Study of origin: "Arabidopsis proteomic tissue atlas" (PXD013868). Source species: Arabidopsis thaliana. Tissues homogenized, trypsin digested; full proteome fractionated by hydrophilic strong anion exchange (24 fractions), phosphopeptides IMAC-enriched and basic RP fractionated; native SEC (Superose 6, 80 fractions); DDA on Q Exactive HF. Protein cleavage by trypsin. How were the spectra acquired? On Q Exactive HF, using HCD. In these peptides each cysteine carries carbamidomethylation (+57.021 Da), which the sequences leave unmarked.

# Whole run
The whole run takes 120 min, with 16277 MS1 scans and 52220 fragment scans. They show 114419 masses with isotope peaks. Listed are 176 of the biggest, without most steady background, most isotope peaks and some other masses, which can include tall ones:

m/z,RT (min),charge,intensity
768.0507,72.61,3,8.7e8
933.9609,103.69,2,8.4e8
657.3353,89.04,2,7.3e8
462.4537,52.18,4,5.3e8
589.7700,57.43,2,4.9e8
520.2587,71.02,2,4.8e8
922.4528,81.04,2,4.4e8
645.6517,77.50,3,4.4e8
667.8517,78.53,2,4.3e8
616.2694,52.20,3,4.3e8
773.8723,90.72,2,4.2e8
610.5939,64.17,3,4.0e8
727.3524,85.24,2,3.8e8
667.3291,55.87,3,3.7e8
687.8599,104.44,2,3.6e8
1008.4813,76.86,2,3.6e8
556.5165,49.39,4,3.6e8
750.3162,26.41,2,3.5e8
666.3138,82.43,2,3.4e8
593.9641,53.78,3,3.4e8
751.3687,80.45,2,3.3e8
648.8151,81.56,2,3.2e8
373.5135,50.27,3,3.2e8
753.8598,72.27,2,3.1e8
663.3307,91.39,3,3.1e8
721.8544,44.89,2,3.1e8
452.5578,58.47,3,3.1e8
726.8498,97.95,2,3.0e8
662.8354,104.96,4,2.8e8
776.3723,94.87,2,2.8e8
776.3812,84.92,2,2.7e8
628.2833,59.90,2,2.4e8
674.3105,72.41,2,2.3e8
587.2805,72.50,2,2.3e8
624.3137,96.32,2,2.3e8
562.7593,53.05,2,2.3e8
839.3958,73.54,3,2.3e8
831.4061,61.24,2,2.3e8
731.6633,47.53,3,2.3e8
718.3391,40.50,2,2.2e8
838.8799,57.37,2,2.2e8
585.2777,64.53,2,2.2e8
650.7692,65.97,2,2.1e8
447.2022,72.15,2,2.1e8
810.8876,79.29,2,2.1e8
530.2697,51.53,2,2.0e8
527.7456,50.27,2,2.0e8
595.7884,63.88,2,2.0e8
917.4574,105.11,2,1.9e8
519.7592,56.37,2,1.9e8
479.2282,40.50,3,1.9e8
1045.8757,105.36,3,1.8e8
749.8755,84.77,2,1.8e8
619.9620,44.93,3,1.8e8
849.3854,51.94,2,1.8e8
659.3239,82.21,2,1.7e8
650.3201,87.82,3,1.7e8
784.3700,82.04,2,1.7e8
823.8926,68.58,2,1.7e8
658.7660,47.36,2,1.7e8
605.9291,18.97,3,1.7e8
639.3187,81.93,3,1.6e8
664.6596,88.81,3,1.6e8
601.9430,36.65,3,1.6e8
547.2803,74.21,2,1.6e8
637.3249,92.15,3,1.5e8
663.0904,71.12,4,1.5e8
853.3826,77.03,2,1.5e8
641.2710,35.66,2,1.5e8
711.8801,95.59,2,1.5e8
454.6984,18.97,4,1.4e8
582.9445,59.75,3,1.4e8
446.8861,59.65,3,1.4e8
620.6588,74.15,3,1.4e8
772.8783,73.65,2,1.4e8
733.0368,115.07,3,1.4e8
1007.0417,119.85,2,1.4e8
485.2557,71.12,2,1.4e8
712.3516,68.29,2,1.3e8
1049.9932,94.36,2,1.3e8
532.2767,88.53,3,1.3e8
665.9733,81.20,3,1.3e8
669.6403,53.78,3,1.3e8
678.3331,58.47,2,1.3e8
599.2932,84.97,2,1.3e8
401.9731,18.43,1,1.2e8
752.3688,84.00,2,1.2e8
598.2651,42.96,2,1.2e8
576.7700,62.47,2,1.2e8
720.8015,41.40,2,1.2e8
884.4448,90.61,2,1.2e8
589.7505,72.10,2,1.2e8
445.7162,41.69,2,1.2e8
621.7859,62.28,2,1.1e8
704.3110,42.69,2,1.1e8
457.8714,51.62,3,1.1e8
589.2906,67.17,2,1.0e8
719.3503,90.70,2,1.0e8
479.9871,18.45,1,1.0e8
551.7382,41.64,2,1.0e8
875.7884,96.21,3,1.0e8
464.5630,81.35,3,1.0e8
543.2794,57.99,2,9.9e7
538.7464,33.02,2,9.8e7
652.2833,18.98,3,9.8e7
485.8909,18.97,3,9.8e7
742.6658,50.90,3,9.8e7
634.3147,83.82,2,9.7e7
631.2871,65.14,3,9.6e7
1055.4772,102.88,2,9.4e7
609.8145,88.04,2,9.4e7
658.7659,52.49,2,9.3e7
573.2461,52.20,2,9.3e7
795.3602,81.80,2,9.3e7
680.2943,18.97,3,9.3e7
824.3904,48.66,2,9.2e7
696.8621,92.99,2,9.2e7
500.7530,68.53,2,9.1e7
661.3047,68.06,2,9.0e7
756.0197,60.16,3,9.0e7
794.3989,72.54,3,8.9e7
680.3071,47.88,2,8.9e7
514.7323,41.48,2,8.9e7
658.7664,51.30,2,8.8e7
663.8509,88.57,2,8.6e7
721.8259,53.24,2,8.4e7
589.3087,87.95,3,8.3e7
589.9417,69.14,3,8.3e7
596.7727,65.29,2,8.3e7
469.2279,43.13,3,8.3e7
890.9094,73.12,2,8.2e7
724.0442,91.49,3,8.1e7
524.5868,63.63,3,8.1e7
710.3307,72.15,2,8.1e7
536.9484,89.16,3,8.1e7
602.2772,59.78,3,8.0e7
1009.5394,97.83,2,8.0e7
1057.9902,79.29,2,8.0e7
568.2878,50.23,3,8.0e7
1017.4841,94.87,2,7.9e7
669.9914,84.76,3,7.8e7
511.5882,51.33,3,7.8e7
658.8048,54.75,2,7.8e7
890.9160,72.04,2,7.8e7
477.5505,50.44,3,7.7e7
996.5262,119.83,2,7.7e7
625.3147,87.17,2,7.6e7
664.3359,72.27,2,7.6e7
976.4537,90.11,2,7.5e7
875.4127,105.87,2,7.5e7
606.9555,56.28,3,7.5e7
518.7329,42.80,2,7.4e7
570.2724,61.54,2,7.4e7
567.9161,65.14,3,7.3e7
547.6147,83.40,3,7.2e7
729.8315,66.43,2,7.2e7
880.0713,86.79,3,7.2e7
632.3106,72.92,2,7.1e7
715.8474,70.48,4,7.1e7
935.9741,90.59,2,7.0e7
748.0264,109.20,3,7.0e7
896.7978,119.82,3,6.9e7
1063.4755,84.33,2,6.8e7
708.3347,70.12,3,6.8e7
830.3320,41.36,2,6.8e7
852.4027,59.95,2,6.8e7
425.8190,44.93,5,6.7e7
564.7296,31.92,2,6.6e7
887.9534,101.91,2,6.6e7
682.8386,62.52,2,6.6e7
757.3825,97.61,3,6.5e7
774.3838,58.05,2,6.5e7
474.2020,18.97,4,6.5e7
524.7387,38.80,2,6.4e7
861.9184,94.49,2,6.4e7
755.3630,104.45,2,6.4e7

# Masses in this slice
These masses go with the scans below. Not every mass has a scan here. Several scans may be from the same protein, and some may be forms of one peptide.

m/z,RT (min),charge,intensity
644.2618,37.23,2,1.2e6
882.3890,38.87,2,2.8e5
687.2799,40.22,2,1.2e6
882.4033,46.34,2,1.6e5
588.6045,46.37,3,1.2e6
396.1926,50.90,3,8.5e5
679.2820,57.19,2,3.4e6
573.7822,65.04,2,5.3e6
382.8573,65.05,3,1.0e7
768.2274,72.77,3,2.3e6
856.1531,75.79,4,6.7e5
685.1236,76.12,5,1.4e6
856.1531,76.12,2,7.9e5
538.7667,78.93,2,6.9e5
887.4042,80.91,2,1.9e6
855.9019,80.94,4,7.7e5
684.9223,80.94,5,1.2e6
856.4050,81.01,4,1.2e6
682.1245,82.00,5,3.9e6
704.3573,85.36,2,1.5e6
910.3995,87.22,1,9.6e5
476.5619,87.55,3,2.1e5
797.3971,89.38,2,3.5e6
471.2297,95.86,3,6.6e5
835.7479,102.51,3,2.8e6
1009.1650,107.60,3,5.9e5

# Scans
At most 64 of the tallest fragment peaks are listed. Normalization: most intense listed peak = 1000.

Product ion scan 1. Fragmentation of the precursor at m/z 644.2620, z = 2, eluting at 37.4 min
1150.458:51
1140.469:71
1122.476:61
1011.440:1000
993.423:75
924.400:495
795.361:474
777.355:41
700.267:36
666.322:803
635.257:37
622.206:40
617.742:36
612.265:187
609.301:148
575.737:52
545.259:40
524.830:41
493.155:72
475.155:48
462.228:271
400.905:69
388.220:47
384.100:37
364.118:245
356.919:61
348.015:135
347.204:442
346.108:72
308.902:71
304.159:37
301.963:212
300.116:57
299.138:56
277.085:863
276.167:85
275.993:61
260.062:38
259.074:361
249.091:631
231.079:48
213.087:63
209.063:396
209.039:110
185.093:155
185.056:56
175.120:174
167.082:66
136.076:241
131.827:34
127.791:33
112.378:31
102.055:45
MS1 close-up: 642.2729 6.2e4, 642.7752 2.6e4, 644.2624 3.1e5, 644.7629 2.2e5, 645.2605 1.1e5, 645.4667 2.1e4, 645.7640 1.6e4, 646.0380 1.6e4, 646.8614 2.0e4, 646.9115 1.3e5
Hits:
* M[+15.9949]ESEEGFDATR [99%]
Peaks accounted for:
| m/z | ion |
|---|---|
| 1011.440 | y9 |
| 277.085 | b2 |
| 666.322 | y6 |
| 249.091 | a2 |
| 924.400 | y8 |
| 795.361 | y7 |
| 347.204 | y3 |
| 259.074 | b2-H2O |
| 462.228 | y4 |
| 364.118 | b3 |
| 612.265 | p-CH4SO++ |
| 175.120 | y1 |
| 609.301 | y5 |
| 276.167 | y2 |
| 993.423 | y9-H2O |
| 346.108 | b3-H2O |
| 493.155 | b4 |
| 1140.469 | y10 |
| 213.087 | b2-CH4SO |
| 1122.476 | y10-H2O |
| 475.155 | b4-H2O |
| 102.055 | Imm-E |
| 777.355 | y7-H2O |
| 622.206 | b5 |
| 635.257 | p-H2O++ |

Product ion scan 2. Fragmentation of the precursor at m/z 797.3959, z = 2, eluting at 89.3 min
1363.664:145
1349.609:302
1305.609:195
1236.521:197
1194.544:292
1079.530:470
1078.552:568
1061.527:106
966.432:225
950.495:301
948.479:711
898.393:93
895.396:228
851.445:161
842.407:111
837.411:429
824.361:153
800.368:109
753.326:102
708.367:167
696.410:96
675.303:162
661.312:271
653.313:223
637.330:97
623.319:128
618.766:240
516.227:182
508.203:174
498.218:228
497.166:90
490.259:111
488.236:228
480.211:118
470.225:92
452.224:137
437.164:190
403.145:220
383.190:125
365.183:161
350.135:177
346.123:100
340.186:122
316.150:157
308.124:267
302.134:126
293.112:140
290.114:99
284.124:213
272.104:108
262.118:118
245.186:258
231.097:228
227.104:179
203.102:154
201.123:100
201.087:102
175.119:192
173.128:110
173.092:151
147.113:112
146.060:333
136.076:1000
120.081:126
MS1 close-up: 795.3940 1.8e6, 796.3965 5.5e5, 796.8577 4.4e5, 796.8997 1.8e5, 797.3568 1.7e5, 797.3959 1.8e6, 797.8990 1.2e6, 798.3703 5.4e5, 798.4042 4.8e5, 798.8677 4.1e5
Hits:
* TEDGIQIEAFSLDR [90%]
Peaks accounted for:
| m/z | ion |
|---|---|
| 1078.552 | y9 |
| 837.411 | y7 |
| 950.495 | y8 |
| 488.236 | a5 |
| 498.218 | b5-H2O |
| 231.097 | b2 |
| 403.145 | b4 |
| 175.119 | y1 |
| 516.227 | b5 |
| 708.367 | y6 |
| 316.150 | internal-SLD |
| 203.102 | a2 |
| 120.081 | Imm-F |
| 490.259 | y4 |
| 1061.527 | y9-NH3 |
| 346.123 | b3 |
| 637.330 | y5 |

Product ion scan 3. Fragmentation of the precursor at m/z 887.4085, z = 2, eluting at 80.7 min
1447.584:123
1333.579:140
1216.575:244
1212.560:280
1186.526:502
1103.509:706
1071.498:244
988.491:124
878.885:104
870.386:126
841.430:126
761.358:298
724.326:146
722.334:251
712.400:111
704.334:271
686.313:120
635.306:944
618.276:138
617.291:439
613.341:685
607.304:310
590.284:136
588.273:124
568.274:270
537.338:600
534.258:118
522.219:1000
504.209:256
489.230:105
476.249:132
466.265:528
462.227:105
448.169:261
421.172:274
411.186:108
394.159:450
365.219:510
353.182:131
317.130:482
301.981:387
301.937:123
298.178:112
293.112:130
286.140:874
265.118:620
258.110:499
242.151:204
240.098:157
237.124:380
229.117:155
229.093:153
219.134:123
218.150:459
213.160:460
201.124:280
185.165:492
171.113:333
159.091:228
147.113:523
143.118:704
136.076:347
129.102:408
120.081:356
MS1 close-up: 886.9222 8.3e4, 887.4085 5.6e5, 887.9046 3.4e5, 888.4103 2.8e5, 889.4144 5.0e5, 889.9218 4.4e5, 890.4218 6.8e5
Hits:
* VLNNM[+15.9949]DDDEVFTFAK [99%]
Peaks accounted for:
| m/z | ion |
|---|---|
| 613.341 | y5 |
| 466.265 | y4 |
| 147.113 | y1 |
| 365.219 | y3 |
| 1186.526 | y10 |
| 185.165 | a2 |
| 213.160 | b2 |
| 218.150 | y2 |
| 129.102 | y1-H2O |
| 120.081 | Imm-F |
| 201.124 | y2-NH3 |
| 1071.498 | y9 |
| 1333.579 | y11 |
| 841.430 | y7 |
| 588.273 | b5 |
| 1447.584 | y12 |
| 712.400 | y6 |
| 878.885 | p-NH3++ |

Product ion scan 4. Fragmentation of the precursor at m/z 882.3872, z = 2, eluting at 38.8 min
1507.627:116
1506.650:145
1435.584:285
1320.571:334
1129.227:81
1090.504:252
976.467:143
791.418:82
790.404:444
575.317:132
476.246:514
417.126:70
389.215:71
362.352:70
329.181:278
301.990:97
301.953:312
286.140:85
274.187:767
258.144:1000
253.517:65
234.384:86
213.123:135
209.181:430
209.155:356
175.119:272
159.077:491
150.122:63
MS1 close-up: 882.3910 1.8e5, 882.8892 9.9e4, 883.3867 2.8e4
Hits:
* SAVADN[+0.9840]DNGESQVSDVR [90%]
* SAVADNDN[+0.9840]GESQVSDVR [5%]
Same sequence; the site is what is uncertain.
Peaks accounted for (first sequence):
| m/z | ion |
|---|---|
| 258.144 | b3 |
| 274.187 | y2 |
| 476.246 | y4 |
| 159.077 | b2 |
| 790.404 | y7 |
| 1320.571 | y12 |
| 1435.584 | y13 |
| 329.181 | b4 |
| 175.119 | y1 |
| 1090.504 | y10 |
| 1506.650 | y14 |
| 976.467 | y9 |
| 575.317 | y5 |
| 286.140 | internal-VAD |
| 389.215 | y3 |
| 417.126 | internal-ADN[+0.9840]D |

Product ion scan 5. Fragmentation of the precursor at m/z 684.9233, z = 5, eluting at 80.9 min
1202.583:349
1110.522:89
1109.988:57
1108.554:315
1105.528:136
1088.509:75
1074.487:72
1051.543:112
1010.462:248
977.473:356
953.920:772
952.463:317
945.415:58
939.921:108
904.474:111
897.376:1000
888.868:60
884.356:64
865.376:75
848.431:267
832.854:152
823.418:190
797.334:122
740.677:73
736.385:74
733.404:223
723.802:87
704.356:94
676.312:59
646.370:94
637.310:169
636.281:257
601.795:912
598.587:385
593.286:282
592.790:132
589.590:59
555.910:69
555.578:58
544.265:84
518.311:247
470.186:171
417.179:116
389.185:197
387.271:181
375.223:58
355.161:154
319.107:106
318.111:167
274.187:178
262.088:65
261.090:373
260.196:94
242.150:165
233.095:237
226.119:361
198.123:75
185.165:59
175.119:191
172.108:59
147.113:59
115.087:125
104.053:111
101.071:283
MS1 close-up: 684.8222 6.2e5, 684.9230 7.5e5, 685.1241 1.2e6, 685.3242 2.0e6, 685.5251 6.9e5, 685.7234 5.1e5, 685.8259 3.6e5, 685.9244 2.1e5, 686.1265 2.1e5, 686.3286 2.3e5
Hits:
* NM[+15.9949]GYHHQPEHQAFAELLQAPQEDSQMIVR [99%]
Peaks accounted for:
| m/z | ion |
|---|---|
| 897.376 | b15++ |
| 601.795 | y10++ |
| 953.920 | b16++ |
| 598.587 | b15+++ |
| 226.119 | internal-QP |
| 977.473 | y8 |
| 1202.583 | y10 |
| 101.071 | Imm-Q |
| 593.286 | y10-NH3++ |
| 848.431 | y7 |
| 636.281 | b16+++ |
| 1010.462 | b17++ |
| 518.311 | y4 |
| 733.404 | y6 |
| 175.119 | y1 |
| 387.271 | y3 |
| 274.187 | y2 |
| 470.186 | internal-PQED |
| 637.310 | y11++ |
| 242.150 | internal-LQ |
| 355.161 | internal-QPE |
| 832.854 | b14++ |
| 1105.528 | y9 |
| 592.790 | y10-H2O++ |
| 797.334 | b13++ |
| 104.053 | Imm-M |
| 319.107 | b3 |
| 646.370 | y5 |
| 723.802 | b12++ |
| 544.265 | y9-H2O++ |
| 1088.509 | y9-NH3 |
| 198.123 | internal-QP-CO |
| 1074.487 | b18++ |
| 555.910 | b14+++ isotope |
| 262.088 | b2 |
| 888.868 | b15-NH3++ |
| 555.578 | b14+++ |

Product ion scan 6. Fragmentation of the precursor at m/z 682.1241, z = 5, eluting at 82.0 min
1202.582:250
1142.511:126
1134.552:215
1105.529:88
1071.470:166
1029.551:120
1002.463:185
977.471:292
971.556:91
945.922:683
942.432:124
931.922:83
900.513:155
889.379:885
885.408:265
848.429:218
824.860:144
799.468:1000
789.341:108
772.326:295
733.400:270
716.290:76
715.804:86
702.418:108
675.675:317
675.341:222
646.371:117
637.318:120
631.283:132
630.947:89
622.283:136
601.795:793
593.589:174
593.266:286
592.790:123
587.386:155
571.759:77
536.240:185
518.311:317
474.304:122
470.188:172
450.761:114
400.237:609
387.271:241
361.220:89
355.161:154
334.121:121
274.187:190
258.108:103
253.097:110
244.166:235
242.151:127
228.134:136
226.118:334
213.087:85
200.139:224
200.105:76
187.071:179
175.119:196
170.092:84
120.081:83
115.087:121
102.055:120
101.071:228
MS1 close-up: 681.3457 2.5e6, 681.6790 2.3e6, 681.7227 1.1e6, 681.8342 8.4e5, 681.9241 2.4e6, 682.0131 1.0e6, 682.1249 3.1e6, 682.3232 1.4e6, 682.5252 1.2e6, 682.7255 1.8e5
Hits:
* NMGYHHQPEHQAFAELLQAPQEDSQMIVR via the M+2 peak [90%]
Peaks accounted for:
| m/z | ion |
|---|---|
| 889.379 | b15++ |
| 601.795 | y10++ |
| 945.922 | b16++ |
| 226.118 | internal-QP |
| 518.311 | y4 |
| 977.471 | y8 |
| 733.400 | y6 |
| 1202.582 | y10 |
| 387.271 | y3 |
| 101.071 | Imm-Q |
| 848.429 | y7 |
| 175.119 | y1 |
| 274.187 | y2 |
| 1002.463 | b17++ |
| 470.188 | internal-PQED |
| 355.161 | internal-QPE |
| 824.860 | b14++ |
| 631.283 | b16+++ isotope |
| 242.151 | internal-LQ |
| 592.790 | y10-H2O++ |
| 102.055 | Imm-E |
| 637.318 | y11++ |
| 646.371 | y5 |
| 789.341 | b13++ |
| 258.108 | internal-QE |
| 630.947 | b16+++ |
| 1105.529 | y9 |
| 715.804 | b12++ |
| 120.081 | Imm-F |
| 200.105 | internal-QA |

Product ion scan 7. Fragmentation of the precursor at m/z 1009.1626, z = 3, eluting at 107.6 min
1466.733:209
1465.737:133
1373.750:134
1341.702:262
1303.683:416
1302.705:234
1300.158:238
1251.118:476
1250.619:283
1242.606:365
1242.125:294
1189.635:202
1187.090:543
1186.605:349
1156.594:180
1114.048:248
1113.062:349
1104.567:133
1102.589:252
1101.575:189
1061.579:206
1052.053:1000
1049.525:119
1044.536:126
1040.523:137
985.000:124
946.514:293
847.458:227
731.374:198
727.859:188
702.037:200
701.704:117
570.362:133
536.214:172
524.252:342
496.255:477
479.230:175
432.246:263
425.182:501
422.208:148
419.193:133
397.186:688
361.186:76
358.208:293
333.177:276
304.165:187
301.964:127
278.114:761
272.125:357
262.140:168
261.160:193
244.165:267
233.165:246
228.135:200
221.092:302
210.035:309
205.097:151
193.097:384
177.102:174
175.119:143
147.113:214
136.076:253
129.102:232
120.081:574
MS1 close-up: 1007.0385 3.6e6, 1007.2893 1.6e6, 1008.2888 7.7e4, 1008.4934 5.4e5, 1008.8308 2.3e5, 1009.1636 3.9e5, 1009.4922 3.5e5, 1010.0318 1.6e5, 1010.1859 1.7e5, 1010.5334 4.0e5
Hits:
* GYGFVQFEQEDAAHAAIQTLNSTIVADK via the M+2 peak [95%]
Peaks accounted for:
| m/z | ion |
|---|---|
| 278.114 | b3 |
| 397.186 | a4 |
| 120.081 | Imm-F |
| 425.182 | b4 |
| 496.255 | a5 |
| 1251.118 | y23++ isotope |
| 193.097 | a2 |
| 1113.062 | y21++ |
| 1186.605 | y22++ |
| 524.252 | b5 |
| 221.092 | b2 |
| 358.208 | y7-H2O++ |
| 1250.619 | y23++ |
| 333.177 | y3 |
| 432.246 | y4 |
| 136.076 | Imm-Y |
| 1300.158 | y24++ |
| 129.102 | y1-H2O |
| 847.458 | y8 |
| 147.113 | y1 |
| 1061.579 | y10 |
| 1189.635 | y11 |
| 304.165 | internal-GFV |
| 262.140 | y2 |
| 1373.750 | y13 |

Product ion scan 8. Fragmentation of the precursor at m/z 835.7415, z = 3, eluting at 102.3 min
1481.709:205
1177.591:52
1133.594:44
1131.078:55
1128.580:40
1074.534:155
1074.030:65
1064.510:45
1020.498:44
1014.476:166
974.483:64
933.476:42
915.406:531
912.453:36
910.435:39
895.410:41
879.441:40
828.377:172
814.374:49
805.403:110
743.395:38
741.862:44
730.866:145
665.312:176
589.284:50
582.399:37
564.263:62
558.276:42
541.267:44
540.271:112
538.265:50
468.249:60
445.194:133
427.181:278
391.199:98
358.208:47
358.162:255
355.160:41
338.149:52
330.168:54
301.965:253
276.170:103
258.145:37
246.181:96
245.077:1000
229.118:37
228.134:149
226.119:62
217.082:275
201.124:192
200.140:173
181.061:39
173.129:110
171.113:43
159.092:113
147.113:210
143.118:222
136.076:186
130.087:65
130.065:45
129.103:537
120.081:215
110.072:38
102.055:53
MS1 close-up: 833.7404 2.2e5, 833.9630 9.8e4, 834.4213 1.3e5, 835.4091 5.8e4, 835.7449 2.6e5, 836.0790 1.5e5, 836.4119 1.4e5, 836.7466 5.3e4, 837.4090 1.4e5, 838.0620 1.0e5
Hits: unidentified

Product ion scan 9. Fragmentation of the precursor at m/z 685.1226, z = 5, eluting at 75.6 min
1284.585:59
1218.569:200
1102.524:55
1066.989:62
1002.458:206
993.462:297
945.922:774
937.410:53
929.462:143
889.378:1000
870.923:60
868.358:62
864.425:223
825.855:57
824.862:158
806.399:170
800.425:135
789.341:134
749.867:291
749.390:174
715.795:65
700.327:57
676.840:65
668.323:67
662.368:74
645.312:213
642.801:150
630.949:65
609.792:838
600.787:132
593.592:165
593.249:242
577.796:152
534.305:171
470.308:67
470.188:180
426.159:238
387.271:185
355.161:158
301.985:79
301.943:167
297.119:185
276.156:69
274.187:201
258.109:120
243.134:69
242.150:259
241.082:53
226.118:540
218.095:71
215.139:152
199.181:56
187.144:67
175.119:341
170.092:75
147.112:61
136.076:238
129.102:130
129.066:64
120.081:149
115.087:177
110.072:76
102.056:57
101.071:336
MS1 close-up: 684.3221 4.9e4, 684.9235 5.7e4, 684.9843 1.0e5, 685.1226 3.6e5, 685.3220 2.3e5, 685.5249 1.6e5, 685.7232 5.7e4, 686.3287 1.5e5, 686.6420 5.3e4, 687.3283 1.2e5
Hits:
* NMGYHHQPEHQAFAELLQAPQEDSQM[+15.9949]IVR via the M+1 peak [75%]
* NMGYHHQPEHQAFAELLQ[+0.9840]APQEDSQM[+15.9949]IVR [20%]
The 1 Da shift has two readings: isotope or deamidation.
Peaks accounted for (first sequence):
| m/z | ion |
|---|---|
| 889.378 | b15++ |
| 609.792 | y10++ |
| 945.922 | b16++ |
| 226.118 | internal-QP |
| 175.119 | y1 |
| 101.071 | Imm-Q |
| 993.462 | y8 |
| 242.150 | internal-LQ |
| 593.249 | b15+++ |
| 136.076 | Imm-Y |
| 426.159 | b7-NH3++ |
| 864.425 | y7 |
| 645.312 | y11++ |
| 1002.458 | b17++ |
| 274.187 | y2 |
| 1218.569 | y10 |
| 387.271 | y3 |
| 470.188 | internal-PQED |
| 749.390 | y6 |
| 534.305 | y4 |
| 355.161 | internal-QPE |
| 824.862 | b14++ |
| 215.139 | internal-EL-CO |
| 577.796 | y10-CH4SO++ |
| 120.081 | Imm-F |
| 929.462 | y8-CH4SO |
| 800.425 | y7-CH4SO |
| 789.341 | b13++ |
| 600.787 | y10-H2O++ |
| 258.109 | internal-QE |
| 110.072 | Imm-H |
| 662.368 | y5 |
| 218.095 | a2 |
| 243.134 | internal-EL |
| 470.308 | y4-CH4SO |
| 715.795 | b12++ |
| 630.949 | b16+++ |
| 868.358 | b7 |
| 700.327 | y12-H2O++ |
| 102.056 | Imm-E |
| 937.410 | b16-NH3++ |

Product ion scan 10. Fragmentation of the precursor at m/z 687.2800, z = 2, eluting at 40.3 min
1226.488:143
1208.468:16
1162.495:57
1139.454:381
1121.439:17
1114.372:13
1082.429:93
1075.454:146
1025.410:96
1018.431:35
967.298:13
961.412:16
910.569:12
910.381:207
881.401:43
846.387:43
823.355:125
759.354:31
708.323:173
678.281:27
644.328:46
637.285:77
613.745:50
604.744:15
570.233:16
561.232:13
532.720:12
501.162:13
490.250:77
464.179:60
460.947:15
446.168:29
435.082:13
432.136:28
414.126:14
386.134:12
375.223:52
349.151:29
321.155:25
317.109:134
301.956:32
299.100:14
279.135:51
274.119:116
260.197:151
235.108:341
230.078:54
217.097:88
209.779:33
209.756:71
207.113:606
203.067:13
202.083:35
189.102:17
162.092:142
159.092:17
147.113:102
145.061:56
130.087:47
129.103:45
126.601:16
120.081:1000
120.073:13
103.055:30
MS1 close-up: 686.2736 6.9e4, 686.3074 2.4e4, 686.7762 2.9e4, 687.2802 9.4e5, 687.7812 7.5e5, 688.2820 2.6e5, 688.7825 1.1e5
Hits:
* FSGGDSDAM[+15.9949]DDLK [99%]
Peaks accounted for:
| m/z | ion |
|---|---|
| 120.081 | Imm-F |
| 207.113 | a2 |
| 1139.454 | y11 |
| 235.108 | b2 |
| 910.381 | y8 |
| 708.323 | y6 |
| 260.197 | y2 |
| 1075.454 | y11-CH4SO |
| 1226.488 | y12 |
| 317.109 | internal-SGGD |
| 823.355 | y7 |
| 274.119 | b3-H2O |
| 147.113 | y1 |
| 1025.410 | y9 |
| 1082.429 | y10 |
| 217.097 | b2-H2O |
| 490.250 | y4 |
| 637.285 | y5 |
| 464.179 | b5 |
| 145.061 | internal-SG |
| 230.078 | internal-GGD |
| 375.223 | y3 |
| 613.745 | y12++ |
| 130.087 | y1-NH3 |
| 644.328 | y6-CH4SO |
| 129.103 | y1-H2O |
| 846.387 | y8-CH4SO |
| 1018.431 | y10-CH4SO |
| 202.083 | internal-SGG |
| 759.354 | y7-CH4SO |
| 349.151 | b4 |
| 446.168 | b5-H2O |
| 678.281 | p-H2O++ |
| 321.155 | a4 |
| 1121.439 | y11-H2O |
| 570.233 | y11++ |
| 1208.468 | y12-H2O |
| 961.412 | y9-CH4SO |
| 604.744 | y12-H2O++ |
| 1114.372 | b11 |
| 203.067 | internal-DS |

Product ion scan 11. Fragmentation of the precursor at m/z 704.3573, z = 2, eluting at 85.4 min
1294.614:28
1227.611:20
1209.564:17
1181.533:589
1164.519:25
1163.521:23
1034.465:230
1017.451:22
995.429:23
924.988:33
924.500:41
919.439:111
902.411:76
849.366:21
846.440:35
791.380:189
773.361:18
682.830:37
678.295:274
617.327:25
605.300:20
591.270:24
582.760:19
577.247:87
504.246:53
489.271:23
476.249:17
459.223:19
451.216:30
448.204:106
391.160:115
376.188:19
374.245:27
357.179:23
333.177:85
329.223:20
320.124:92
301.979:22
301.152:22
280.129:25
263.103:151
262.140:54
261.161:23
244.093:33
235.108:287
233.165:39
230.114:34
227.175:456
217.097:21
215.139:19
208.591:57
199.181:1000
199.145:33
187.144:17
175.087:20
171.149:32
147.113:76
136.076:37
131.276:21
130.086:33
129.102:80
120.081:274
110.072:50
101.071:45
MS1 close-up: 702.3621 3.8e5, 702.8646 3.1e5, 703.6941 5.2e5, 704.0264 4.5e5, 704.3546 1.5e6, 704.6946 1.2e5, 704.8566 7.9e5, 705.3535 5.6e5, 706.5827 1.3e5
Hits:
* LIFDQLTEDADK [99%]
Peaks accounted for:
| m/z | ion |
|---|---|
| 199.181 | a2 |
| 1181.533 | y10 |
| 227.175 | b2 |
| 235.108 | internal-FD-CO |
| 120.081 | Imm-F |
| 678.295 | y6 |
| 1034.465 | y9 |
| 791.380 | y7 |
| 263.103 | internal-FD |
| 391.160 | internal-FDQ |
| 919.439 | y8 |
| 448.204 | y4 |
| 577.247 | y5 |
| 333.177 | y3 |
| 129.102 | y1-H2O |
| 902.411 | y8-NH3 |
| 147.113 | y1 |
| 262.140 | y2 |
| 504.246 | internal-IFDQ |
| 101.071 | Imm-Q |
| 233.165 | internal-IF-CO |
| 130.086 | y1-NH3 |
| 244.093 | internal-DQ |
| 451.216 | y8-H2O++ |
| 1294.614 | y11 |
| 374.245 | b3 |
| 1164.519 | y10-H2O isotope |
| 617.327 | b5 |
| 591.270 | y10++ |
| 261.161 | internal-IF |
| 1163.521 | y10-H2O |
| 357.179 | internal-DQL |
| 489.271 | b4 |
| 376.188 | internal-IFD |
| 215.139 | internal-LT |
| 582.760 | y10-NH3++ |
| 773.361 | y7-H2O |
| 187.144 | internal-LT-CO |

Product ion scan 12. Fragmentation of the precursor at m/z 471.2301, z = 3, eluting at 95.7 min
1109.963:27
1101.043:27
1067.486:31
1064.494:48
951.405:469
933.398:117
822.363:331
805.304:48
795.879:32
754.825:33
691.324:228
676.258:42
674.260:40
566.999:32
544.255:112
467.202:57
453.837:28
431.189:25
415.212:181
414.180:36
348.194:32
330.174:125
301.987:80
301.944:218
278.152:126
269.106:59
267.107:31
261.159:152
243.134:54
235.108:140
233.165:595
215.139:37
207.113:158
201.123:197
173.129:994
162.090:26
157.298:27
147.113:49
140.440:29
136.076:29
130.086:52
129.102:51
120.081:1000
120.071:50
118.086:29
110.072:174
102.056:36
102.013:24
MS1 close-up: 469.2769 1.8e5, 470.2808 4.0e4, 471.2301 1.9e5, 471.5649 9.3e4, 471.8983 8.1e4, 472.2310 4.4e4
Hits:
* IFSIEMFEHMK [99%]
Peaks accounted for:
| m/z | ion |
|---|---|
| 120.081 | Imm-F |
| 173.129 | internal-SI-CO |
| 233.165 | a2 |
| 951.405 | y7 |
| 822.363 | y6 |
| 691.324 | y5 |
| 201.123 | internal-SI |
| 415.212 | y3 |
| 110.072 | Imm-H |
| 207.113 | internal-FS-CO |
| 261.159 | b2 |
| 235.108 | internal-FS |
| 278.152 | y2 |
| 933.398 | y7-H2O |
| 544.255 | y4 |
| 269.106 | internal-HM |
| 467.202 | y7-H2O++ |
| 243.134 | internal-IE |
| 130.086 | y1-NH3 |
| 129.102 | y1-H2O |
| 147.113 | y1 |
| 1064.494 | y8 |
| 215.139 | internal-IE-CO |
| 414.180 | internal-FEH |
| 102.056 | Imm-E |
| 348.194 | b3 |
| 267.107 | internal-EH |

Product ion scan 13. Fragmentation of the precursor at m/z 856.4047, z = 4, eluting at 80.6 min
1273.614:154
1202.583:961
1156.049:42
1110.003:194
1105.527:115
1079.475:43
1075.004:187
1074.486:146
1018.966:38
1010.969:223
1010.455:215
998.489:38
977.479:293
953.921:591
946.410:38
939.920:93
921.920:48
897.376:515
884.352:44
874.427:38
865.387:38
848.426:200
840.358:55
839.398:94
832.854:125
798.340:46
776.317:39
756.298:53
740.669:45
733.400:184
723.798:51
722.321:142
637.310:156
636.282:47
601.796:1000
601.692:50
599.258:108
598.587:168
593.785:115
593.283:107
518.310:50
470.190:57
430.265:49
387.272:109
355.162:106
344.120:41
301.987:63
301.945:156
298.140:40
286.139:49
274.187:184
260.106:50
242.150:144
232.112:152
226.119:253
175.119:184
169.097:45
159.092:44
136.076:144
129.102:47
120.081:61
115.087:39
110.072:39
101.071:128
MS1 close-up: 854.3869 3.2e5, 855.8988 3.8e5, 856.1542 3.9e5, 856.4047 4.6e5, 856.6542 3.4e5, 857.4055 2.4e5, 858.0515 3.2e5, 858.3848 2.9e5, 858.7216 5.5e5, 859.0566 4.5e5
Hits:
* NM[+15.9949]GYHHQPEHQAFAELLQAPQEDSQMIVR via the M+2 peak [95%]
Peaks accounted for:
| m/z | ion |
|---|---|
| 601.796 | y10++ |
| 1202.583 | y10 |
| 953.921 | b16++ |
| 897.376 | b15++ |
| 977.479 | y8 |
| 226.119 | internal-QP |
| 1010.455 | b17++ |
| 848.426 | y7 |
| 1110.003 | b19++ |
| 733.400 | y6 |
| 274.187 | y2 |
| 175.119 | y1 |
| 598.587 | b15+++ |
| 637.310 | y11++ |
| 1273.614 | y11 |
| 232.112 | internal-QM-CO |
| 1074.486 | b18++ |
| 136.076 | Imm-Y |
| 242.150 | internal-LQ |
| 101.071 | Imm-Q |
| 832.854 | b14++ |
| 593.785 | y10-NH3++ isotope |
| 1105.527 | y9 |
| 387.272 | y3 |
| 593.283 | y10-NH3++ |
| 355.162 | internal-QPE |
| 120.081 | Imm-F |
| 470.190 | internal-PQED |
| 756.298 | b6 |
| 723.798 | b12++ |
| 260.106 | internal-QM |
| 518.310 | y4 |
| 636.282 | b16+++ |
| 169.097 | internal-AP |
| 884.352 | b7 |
| 110.072 | Imm-H |

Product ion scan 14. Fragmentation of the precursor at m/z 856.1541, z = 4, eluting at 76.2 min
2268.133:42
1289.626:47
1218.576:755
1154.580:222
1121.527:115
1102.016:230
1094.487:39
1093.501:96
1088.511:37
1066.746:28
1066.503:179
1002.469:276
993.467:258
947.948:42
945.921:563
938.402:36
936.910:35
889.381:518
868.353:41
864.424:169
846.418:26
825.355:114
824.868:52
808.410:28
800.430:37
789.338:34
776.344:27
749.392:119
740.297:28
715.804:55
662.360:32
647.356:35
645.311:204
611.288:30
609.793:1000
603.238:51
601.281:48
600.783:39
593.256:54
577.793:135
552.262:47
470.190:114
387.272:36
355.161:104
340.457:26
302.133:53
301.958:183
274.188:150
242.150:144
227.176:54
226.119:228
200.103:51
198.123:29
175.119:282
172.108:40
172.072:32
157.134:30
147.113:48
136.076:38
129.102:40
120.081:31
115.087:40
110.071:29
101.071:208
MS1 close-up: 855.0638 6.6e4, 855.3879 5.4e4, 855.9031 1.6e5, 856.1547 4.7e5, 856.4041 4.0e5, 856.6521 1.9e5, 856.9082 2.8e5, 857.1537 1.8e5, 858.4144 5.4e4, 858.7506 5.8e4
Hits:
* NMGYHHQPEHQAFAELLQAPQEDSQM[+15.9949]IVR via the M+1 peak [98%]
Peaks accounted for:
| m/z | ion |
|---|---|
| 609.793 | y10++ |
| 1218.576 | y10 |
| 945.921 | b16++ |
| 889.381 | b15++ |
| 175.119 | y1 |
| 1002.469 | b17++ |
| 993.467 | y8 |
| 1102.016 | b19++ |
| 226.119 | internal-QP |
| 1154.580 | y10-CH4SO |
| 101.071 | Imm-Q |
| 645.311 | y11++ |
| 1066.503 | b18++ |
| 864.424 | y7 |
| 274.188 | y2 |
| 242.150 | internal-LQ |
| 577.793 | y10-CH4SO++ |
| 749.392 | y6 |
| 1121.527 | y9 |
| 470.190 | internal-PQED |
| 355.161 | internal-QPE |
| 1093.501 | b19-NH3++ |
| 715.804 | b12++ |
| 593.256 | b15+++ |
| 227.176 | internal-LL |
| 200.103 | internal-QA |
| 603.238 | b5 |
| 601.281 | y10-NH3++ |
| 1289.626 | y11 |
| 552.262 | y9-H2O++ |
| 868.353 | b7 |
| 172.108 | internal-QA-CO |
| 600.783 | y10-H2O++ |
| 136.076 | Imm-Y |
| 800.430 | y7-CH4SO |
| 387.272 | y3 |
| 936.910 | b16-H2O++ |
| 789.338 | b13++ |
| 662.360 | y5 |
| 120.081 | Imm-F |
| 110.071 | Imm-H |
| 198.123 | internal-QP-CO |
| 740.297 | b6 |
| 846.418 | y7-H2O |

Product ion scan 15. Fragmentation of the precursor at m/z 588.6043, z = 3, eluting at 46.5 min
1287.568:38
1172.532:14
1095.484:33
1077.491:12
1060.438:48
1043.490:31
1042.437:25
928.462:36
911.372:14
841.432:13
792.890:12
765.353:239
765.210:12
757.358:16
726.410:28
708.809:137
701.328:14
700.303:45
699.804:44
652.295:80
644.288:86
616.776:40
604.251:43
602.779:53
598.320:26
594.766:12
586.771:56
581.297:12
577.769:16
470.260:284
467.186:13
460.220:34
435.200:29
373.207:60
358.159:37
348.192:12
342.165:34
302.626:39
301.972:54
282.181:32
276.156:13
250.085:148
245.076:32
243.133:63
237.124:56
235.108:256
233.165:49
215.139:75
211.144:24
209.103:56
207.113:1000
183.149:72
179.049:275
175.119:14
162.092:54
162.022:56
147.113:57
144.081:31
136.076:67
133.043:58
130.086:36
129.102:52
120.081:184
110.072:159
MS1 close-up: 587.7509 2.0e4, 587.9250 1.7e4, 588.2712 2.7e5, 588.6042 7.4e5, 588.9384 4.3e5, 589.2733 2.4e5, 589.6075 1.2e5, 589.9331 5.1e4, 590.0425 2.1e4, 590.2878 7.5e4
Hits:
* SFLEDEDSDKQPPEK [99%]
Peaks accounted for:
| m/z | ion |
|---|---|
| 207.113 | a2 |
| 470.260 | y4 |
| 235.108 | b2 |
| 765.353 | y13++ |
| 120.081 | Imm-F |
| 708.809 | y12++ |
| 644.288 | y11++ |
| 215.139 | internal-LE-CO |
| 243.133 | internal-LE |
| 373.207 | y3 |
| 147.113 | y1 |
| 586.771 | y10++ |
| 129.102 | y1-H2O |
| 700.303 | y12-NH3++ |
| 699.804 | y12-H2O++ |
| 1287.568 | y11 |
| 358.159 | internal-LED |
| 130.086 | y1-NH3 |
| 928.462 | y8 |
| 245.076 | internal-ED |
| 1043.490 | y9 |
| 726.410 | y6 |
| 598.320 | y5 |
| 577.769 | y10-H2O++ |
| 1172.532 | y10 |
| 276.156 | y2 |
| 841.432 | y7 |
| 348.192 | b3 |
| 581.297 | y5-NH3 |

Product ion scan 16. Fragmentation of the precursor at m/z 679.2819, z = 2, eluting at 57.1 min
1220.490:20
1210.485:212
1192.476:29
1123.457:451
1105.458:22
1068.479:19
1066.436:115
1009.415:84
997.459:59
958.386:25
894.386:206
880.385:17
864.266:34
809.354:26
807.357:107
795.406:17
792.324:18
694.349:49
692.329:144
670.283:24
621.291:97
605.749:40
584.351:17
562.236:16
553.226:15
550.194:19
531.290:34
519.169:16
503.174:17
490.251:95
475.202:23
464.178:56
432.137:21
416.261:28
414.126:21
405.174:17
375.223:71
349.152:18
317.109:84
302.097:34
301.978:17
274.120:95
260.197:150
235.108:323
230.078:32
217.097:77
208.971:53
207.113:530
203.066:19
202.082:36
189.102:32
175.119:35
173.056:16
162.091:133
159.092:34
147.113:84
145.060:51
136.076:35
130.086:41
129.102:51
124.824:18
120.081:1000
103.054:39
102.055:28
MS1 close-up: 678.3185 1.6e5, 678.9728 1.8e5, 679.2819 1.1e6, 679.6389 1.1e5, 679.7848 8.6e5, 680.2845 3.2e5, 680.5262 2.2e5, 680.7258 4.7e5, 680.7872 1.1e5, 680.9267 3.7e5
Compared with scan 10, this peptide measures about 16.00 Da lighter. Recurring here: scan 10's b2, b4, b5, y1, y2, y3 and y4. Shifted by that mass: scan 10's y5 to 621.291, y6 to 692.329, y7 to 807.357, y8 to 894.386, y9 to 1009.415.
Hits:
* FSGGDSDAMDDLK [99%]
Peaks accounted for:
| m/z | ion |
|---|---|
| 120.081 | Imm-F |
| 207.113 | a2 |
| 1123.457 | y11 |
| 235.108 | b2 |
| 1210.485 | y12 |
| 894.386 | y8 |
| 260.197 | y2 |
| 692.329 | y6 |
| 1066.436 | y10 |
| 807.357 | y7 |
| 621.291 | y5 |
| 274.120 | b3-H2O |
| 490.251 | y4 |
| 1009.415 | y9 |
| 147.113 | y1 |
| 317.109 | internal-SGGD |
| 217.097 | b2-H2O |
| 375.223 | y3 |
| 464.178 | b5 |
| 145.060 | internal-SG |
| 129.102 | y1-H2O |
| 130.086 | y1-NH3 |
| 605.749 | y12++ |
| 202.082 | internal-SGG |
| 230.078 | internal-GGD |
| 1192.476 | y12-H2O |
| 670.283 | p-H2O++ |
| 203.066 | internal-DS |
| 349.152 | b4 |
| 173.056 | internal-GD |
| 562.236 | y11++ |
| 553.226 | y11-H2O++ |

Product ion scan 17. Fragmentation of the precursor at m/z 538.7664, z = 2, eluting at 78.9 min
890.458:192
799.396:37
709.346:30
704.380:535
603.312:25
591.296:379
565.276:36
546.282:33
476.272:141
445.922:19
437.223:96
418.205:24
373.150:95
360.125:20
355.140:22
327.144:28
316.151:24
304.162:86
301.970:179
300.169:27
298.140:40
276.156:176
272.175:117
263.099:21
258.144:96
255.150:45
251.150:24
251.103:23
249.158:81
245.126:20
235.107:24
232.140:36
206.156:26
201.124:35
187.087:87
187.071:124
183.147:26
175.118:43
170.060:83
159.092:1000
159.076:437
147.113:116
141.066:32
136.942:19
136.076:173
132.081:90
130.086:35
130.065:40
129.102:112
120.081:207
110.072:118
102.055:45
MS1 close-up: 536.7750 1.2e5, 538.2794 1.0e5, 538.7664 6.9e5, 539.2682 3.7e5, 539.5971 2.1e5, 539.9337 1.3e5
Hits:
* DAWLDSIEK [99%]
Peaks accounted for:
| m/z | ion |
|---|---|
| 159.092 | Imm-W |
| 704.380 | y6 |
| 159.076 | a2 |
| 591.296 | y5 |
| 890.458 | y7 |
| 276.156 | y2 |
| 476.272 | y4 |
| 187.071 | b2 |
| 272.175 | internal-WL-CO |
| 147.113 | y1 |
| 129.102 | y1-H2O |
| 437.223 | y7-NH3++ |
| 258.144 | y2-H2O |
| 373.150 | b3 |
| 102.055 | Imm-E |
| 298.140 | internal-LDS-H2O |
| 201.124 | internal-SI |
| 130.086 | y1-NH3 |
| 300.169 | internal-WL |
| 316.151 | internal-LDS |
| 355.140 | b3-H2O |

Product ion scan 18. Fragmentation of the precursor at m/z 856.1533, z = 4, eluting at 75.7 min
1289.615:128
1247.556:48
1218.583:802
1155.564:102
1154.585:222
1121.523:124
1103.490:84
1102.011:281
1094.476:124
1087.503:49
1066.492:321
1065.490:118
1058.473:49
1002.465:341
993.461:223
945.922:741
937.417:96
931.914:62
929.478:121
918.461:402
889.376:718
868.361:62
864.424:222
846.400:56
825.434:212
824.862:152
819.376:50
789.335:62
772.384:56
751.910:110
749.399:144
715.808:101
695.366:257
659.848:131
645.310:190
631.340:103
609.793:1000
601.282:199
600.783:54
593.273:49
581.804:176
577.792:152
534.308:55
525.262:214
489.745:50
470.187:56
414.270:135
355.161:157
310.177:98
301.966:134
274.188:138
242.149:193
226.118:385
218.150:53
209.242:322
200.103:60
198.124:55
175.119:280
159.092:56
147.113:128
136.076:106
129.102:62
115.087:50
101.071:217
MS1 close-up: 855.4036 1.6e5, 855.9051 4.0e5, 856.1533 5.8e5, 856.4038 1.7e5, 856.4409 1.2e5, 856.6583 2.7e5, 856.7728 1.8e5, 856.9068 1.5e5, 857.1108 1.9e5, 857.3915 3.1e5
Hits:
* NMGYHHQPEHQAFAELLQAPQEDSQM[+15.9949]IVR via the M+1 peak [98%]
Peaks accounted for:
| m/z | ion |
|---|---|
| 609.793 | y10++ |
| 1218.583 | y10 |
| 945.922 | b16++ |
| 889.376 | b15++ |
| 226.118 | internal-QP |
| 1002.465 | b17++ |
| 1066.492 | b18++ |
| 1102.011 | b19++ |
| 175.119 | y1 |
| 993.461 | y8 |
| 864.424 | y7 |
| 1154.585 | y10-CH4SO |
| 101.071 | Imm-Q |
| 601.282 | y10-NH3++ |
| 242.149 | internal-LQ |
| 645.310 | y11++ |
| 355.161 | internal-QPE |
| 577.792 | y10-CH4SO++ |
| 824.862 | b14++ |
| 749.399 | y6 |
| 274.188 | y2 |
| 1289.615 | y11 |
| 1121.523 | y9 |
| 136.076 | Imm-Y |
| 1155.564 | y20-NH3++ |
| 715.808 | b12++ |
| 937.417 | b16-NH3++ |
| 868.361 | b7 |
| 789.335 | b13++ |
| 200.103 | internal-QA |
| 470.187 | internal-PQED |
| 198.124 | internal-QP-CO |
| 534.308 | y4 |
| 600.783 | y10-H2O++ |

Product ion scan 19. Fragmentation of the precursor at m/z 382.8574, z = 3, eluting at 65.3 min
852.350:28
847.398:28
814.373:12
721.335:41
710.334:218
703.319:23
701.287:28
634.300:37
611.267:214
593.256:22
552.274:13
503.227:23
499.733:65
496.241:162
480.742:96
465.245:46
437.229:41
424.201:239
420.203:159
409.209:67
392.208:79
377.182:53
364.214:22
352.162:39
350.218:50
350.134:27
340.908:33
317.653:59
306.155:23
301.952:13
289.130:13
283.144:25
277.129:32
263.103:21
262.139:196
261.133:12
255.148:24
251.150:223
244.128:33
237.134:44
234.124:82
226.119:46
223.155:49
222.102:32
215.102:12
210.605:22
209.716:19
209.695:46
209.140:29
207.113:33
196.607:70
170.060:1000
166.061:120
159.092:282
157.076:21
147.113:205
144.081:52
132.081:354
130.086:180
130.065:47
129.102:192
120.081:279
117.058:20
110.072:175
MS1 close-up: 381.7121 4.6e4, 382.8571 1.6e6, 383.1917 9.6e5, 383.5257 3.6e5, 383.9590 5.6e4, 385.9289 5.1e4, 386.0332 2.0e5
Hits:
* WIHVDSFDK [99%]
Peaks accounted for:
| m/z | ion |
|---|---|
| 159.092 | Imm-W |
| 120.081 | Imm-F |
| 424.201 | y7++ |
| 251.150 | internal-IH |
| 710.334 | y6 |
| 611.267 | y5 |
| 147.113 | y1 |
| 262.139 | y2 |
| 129.102 | y1-H2O |
| 130.086 | y1-NH3 |
| 110.072 | Imm-H |
| 496.241 | y4 |
| 480.742 | y8++ |
| 409.209 | y3 |
| 377.182 | p-NH3+++ |
| 350.218 | internal-IHV |
| 223.155 | internal-IH-CO |
| 465.245 | internal-IHVD |
| 237.134 | internal-HV |
| 437.229 | b3 |
| 352.162 | internal-HVD |
| 244.128 | y2-H2O |
| 209.140 | internal-HV-CO |
| 847.398 | y7 |
| 350.134 | internal-DSF |
| 593.256 | y5-H2O |
| 263.103 | internal-FD |
| 215.102 | internal-VD |

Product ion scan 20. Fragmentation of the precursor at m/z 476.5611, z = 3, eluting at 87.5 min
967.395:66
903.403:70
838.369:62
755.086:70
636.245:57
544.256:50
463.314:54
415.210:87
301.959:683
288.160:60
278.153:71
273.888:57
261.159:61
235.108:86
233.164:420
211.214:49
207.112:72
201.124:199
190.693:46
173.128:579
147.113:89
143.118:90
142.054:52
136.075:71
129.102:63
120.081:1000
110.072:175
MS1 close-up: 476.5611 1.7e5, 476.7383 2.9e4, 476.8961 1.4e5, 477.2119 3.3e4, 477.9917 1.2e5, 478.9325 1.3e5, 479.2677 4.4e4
Compared with scan 12, this peptide measures about 15.99 Da heavier. The peaks in common include that scan's b2, y1, y2, y3 and y4. Moved by the same mass: that scan's y6 to 838.369, y7 to 967.395.
Hits:
* IFSIEM[+15.9949]FEHMK [99%]
Peaks accounted for:
| m/z | ion |
|---|---|
| 120.081 | Imm-F |
| 173.128 | internal-SI-CO |
| 233.164 | a2 |
| 201.124 | internal-SI |
| 110.072 | Imm-H |
| 147.113 | y1 |
| 415.210 | y3 |
| 235.108 | internal-FS |
| 207.112 | internal-FS-CO |
| 278.153 | y2 |
| 903.403 | y7-CH4SO |
| 967.395 | y7 |
| 129.102 | y1-H2O |
| 838.369 | y6 |
| 261.159 | b2 |
| 544.256 | y4 |

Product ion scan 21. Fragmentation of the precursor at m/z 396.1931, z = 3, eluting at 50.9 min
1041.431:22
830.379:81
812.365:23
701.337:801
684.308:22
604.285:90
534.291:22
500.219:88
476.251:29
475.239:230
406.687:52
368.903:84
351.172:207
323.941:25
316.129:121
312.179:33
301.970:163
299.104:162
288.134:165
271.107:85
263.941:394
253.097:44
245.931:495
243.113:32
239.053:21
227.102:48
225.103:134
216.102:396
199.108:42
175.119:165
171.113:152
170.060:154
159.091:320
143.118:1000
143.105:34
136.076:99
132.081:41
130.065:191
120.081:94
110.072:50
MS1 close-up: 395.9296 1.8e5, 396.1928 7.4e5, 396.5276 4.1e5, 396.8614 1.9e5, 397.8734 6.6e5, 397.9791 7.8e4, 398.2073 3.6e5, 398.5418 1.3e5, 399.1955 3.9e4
Hits:
* AVWEPEYHR [99%]
Peaks accounted for:
| m/z | ion |
|---|---|
| 143.118 | a2 |
| 701.337 | y5 |
| 159.091 | Imm-W |
| 475.239 | y3 |
| 351.172 | y5++ |
| 288.134 | internal-WE-CO |
| 175.119 | y1 |
| 171.113 | b2 |
| 316.129 | internal-WE |
| 136.076 | Imm-Y |
| 604.285 | y4 |
| 500.219 | y7-NH3++ |
| 830.379 | y6 |
| 406.687 | y6-H2O++ |
| 110.072 | Imm-H |
| 227.102 | internal-EP |
| 199.108 | internal-EP-CO |
| 312.179 | y2 |
| 812.365 | y6-H2O |
| 684.308 | y5-NH3 |

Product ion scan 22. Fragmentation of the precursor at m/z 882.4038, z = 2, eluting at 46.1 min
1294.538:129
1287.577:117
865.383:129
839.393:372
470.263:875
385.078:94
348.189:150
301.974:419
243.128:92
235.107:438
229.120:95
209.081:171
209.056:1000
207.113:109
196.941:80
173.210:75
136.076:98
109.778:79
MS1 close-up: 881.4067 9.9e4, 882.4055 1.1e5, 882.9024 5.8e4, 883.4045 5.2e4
Same neutral mass as scan 15, in a different charge state and at about the same time. The peaks in common include that scan's b2, b3, y4 and y11.
Hits:
* SFLEDEDSDKQPPEK [90%]
Peaks accounted for:
| m/z | ion |
|---|---|
| 470.263 | y4 |
| 235.107 | b2 |
| 348.189 | b3 |
| 1294.538 | b11 |
| 1287.577 | y11 |
| 207.113 | a2 |

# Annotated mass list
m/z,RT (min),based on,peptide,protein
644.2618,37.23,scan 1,M[+15.9949]ESEEGFDATR,SEC23E
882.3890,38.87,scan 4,SAVADN[+0.9840]DNGESQVSDVR (site uncertain),P4H2
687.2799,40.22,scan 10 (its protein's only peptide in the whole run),FSGGDSDAM[+15.9949]DDLK,Exocyst subunit Exo70 family protein (A0A7G2FNS0) (rests on one peptide)
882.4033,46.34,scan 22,SFLEDEDSDKQPPEK,OCRE domain-containing protein (A0A5S9Y2N8)
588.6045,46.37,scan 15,SFLEDEDSDKQPPEK,OCRE domain-containing protein (A0A5S9Y2N8)
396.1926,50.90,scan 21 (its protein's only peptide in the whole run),AVWEPEYHR,LIMYB (rests on one peptide)
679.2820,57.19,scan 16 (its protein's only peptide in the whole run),FSGGDSDAMDDLK,Exocyst subunit Exo70 family protein (A0A7G2FNS0) (rests on one peptide)
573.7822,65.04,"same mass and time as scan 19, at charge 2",WIHVDSFDK,P4H2
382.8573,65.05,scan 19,WIHVDSFDK,P4H2
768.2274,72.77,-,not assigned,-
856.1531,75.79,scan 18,NMGYHHQPEHQAFAELLQAPQEDSQM[+15.9949]IVR via the M+1 peak,SEC23E
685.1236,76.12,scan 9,NMGYHHQPEHQAFAELLQAPQEDSQM[+15.9949]IVR via the M+1 peak (uncertain),SEC23E
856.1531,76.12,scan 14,NMGYHHQPEHQAFAELLQAPQEDSQM[+15.9949]IVR via the M+1 peak,SEC23E
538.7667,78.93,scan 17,DAWLDSIEK,OCRE domain-containing protein (A0A5S9Y2N8)
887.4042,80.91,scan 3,VLNNM[+15.9949]DDDEVFTFAK,PDX12
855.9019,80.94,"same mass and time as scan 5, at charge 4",NM[+15.9949]GYHHQPEHQAFAELLQAPQEDSQMIVR,SEC23E
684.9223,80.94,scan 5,NM[+15.9949]GYHHQPEHQAFAELLQAPQEDSQMIVR,SEC23E
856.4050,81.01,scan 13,NM[+15.9949]GYHHQPEHQAFAELLQAPQEDSQMIVR via the M+2 peak,SEC23E
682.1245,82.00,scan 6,NMGYHHQPEHQAFAELLQAPQEDSQMIVR via the M+2 peak,SEC23E
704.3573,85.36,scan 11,LIFDQLTEDADK,OCRE domain-containing protein (A0A5S9Y2N8)
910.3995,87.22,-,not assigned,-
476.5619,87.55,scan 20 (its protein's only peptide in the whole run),IFSIEM[+15.9949]FEHMK,Uncharacterized protein (A0A654FV30) (rests on one peptide)
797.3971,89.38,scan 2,TEDGIQIEAFSLDR,OCRE domain-containing protein (A0A5S9Y2N8)
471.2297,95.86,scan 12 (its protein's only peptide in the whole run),IFSIEMFEHMK,Uncharacterized protein (A0A654FV30) (rests on one peptide)
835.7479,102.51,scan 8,not assigned,-
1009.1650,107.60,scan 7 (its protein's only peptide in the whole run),GYGFVQFEQEDAAHAAIQTLNSTIVADK via the M+2 peak,PAB7 (rests on one peptide)

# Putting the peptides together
- Scans 1, 5, 6, 9, 13, 14 and 18: 2 peptides of Protein transport protein SEC23 E (SEC23E, Q9LUG1). These scans cover residues 537-547 and 672-700 of its 765 residues.
- Scans 2, 11, 15, 17 and 22: 4 peptides of OCRE domain-containing protein (C24_LOCUS21622, A0A5S9Y2N8). These scans cover residues 13-27, 94-107, 131-139 and 213-224 of its 351 residues.
- Scans 4 and 19: 2 peptides of Prolyl 4-hydroxylase 2 (P4H2, F4JAU3). These scans cover residues 73-89 and 243-251 of its 299 residues.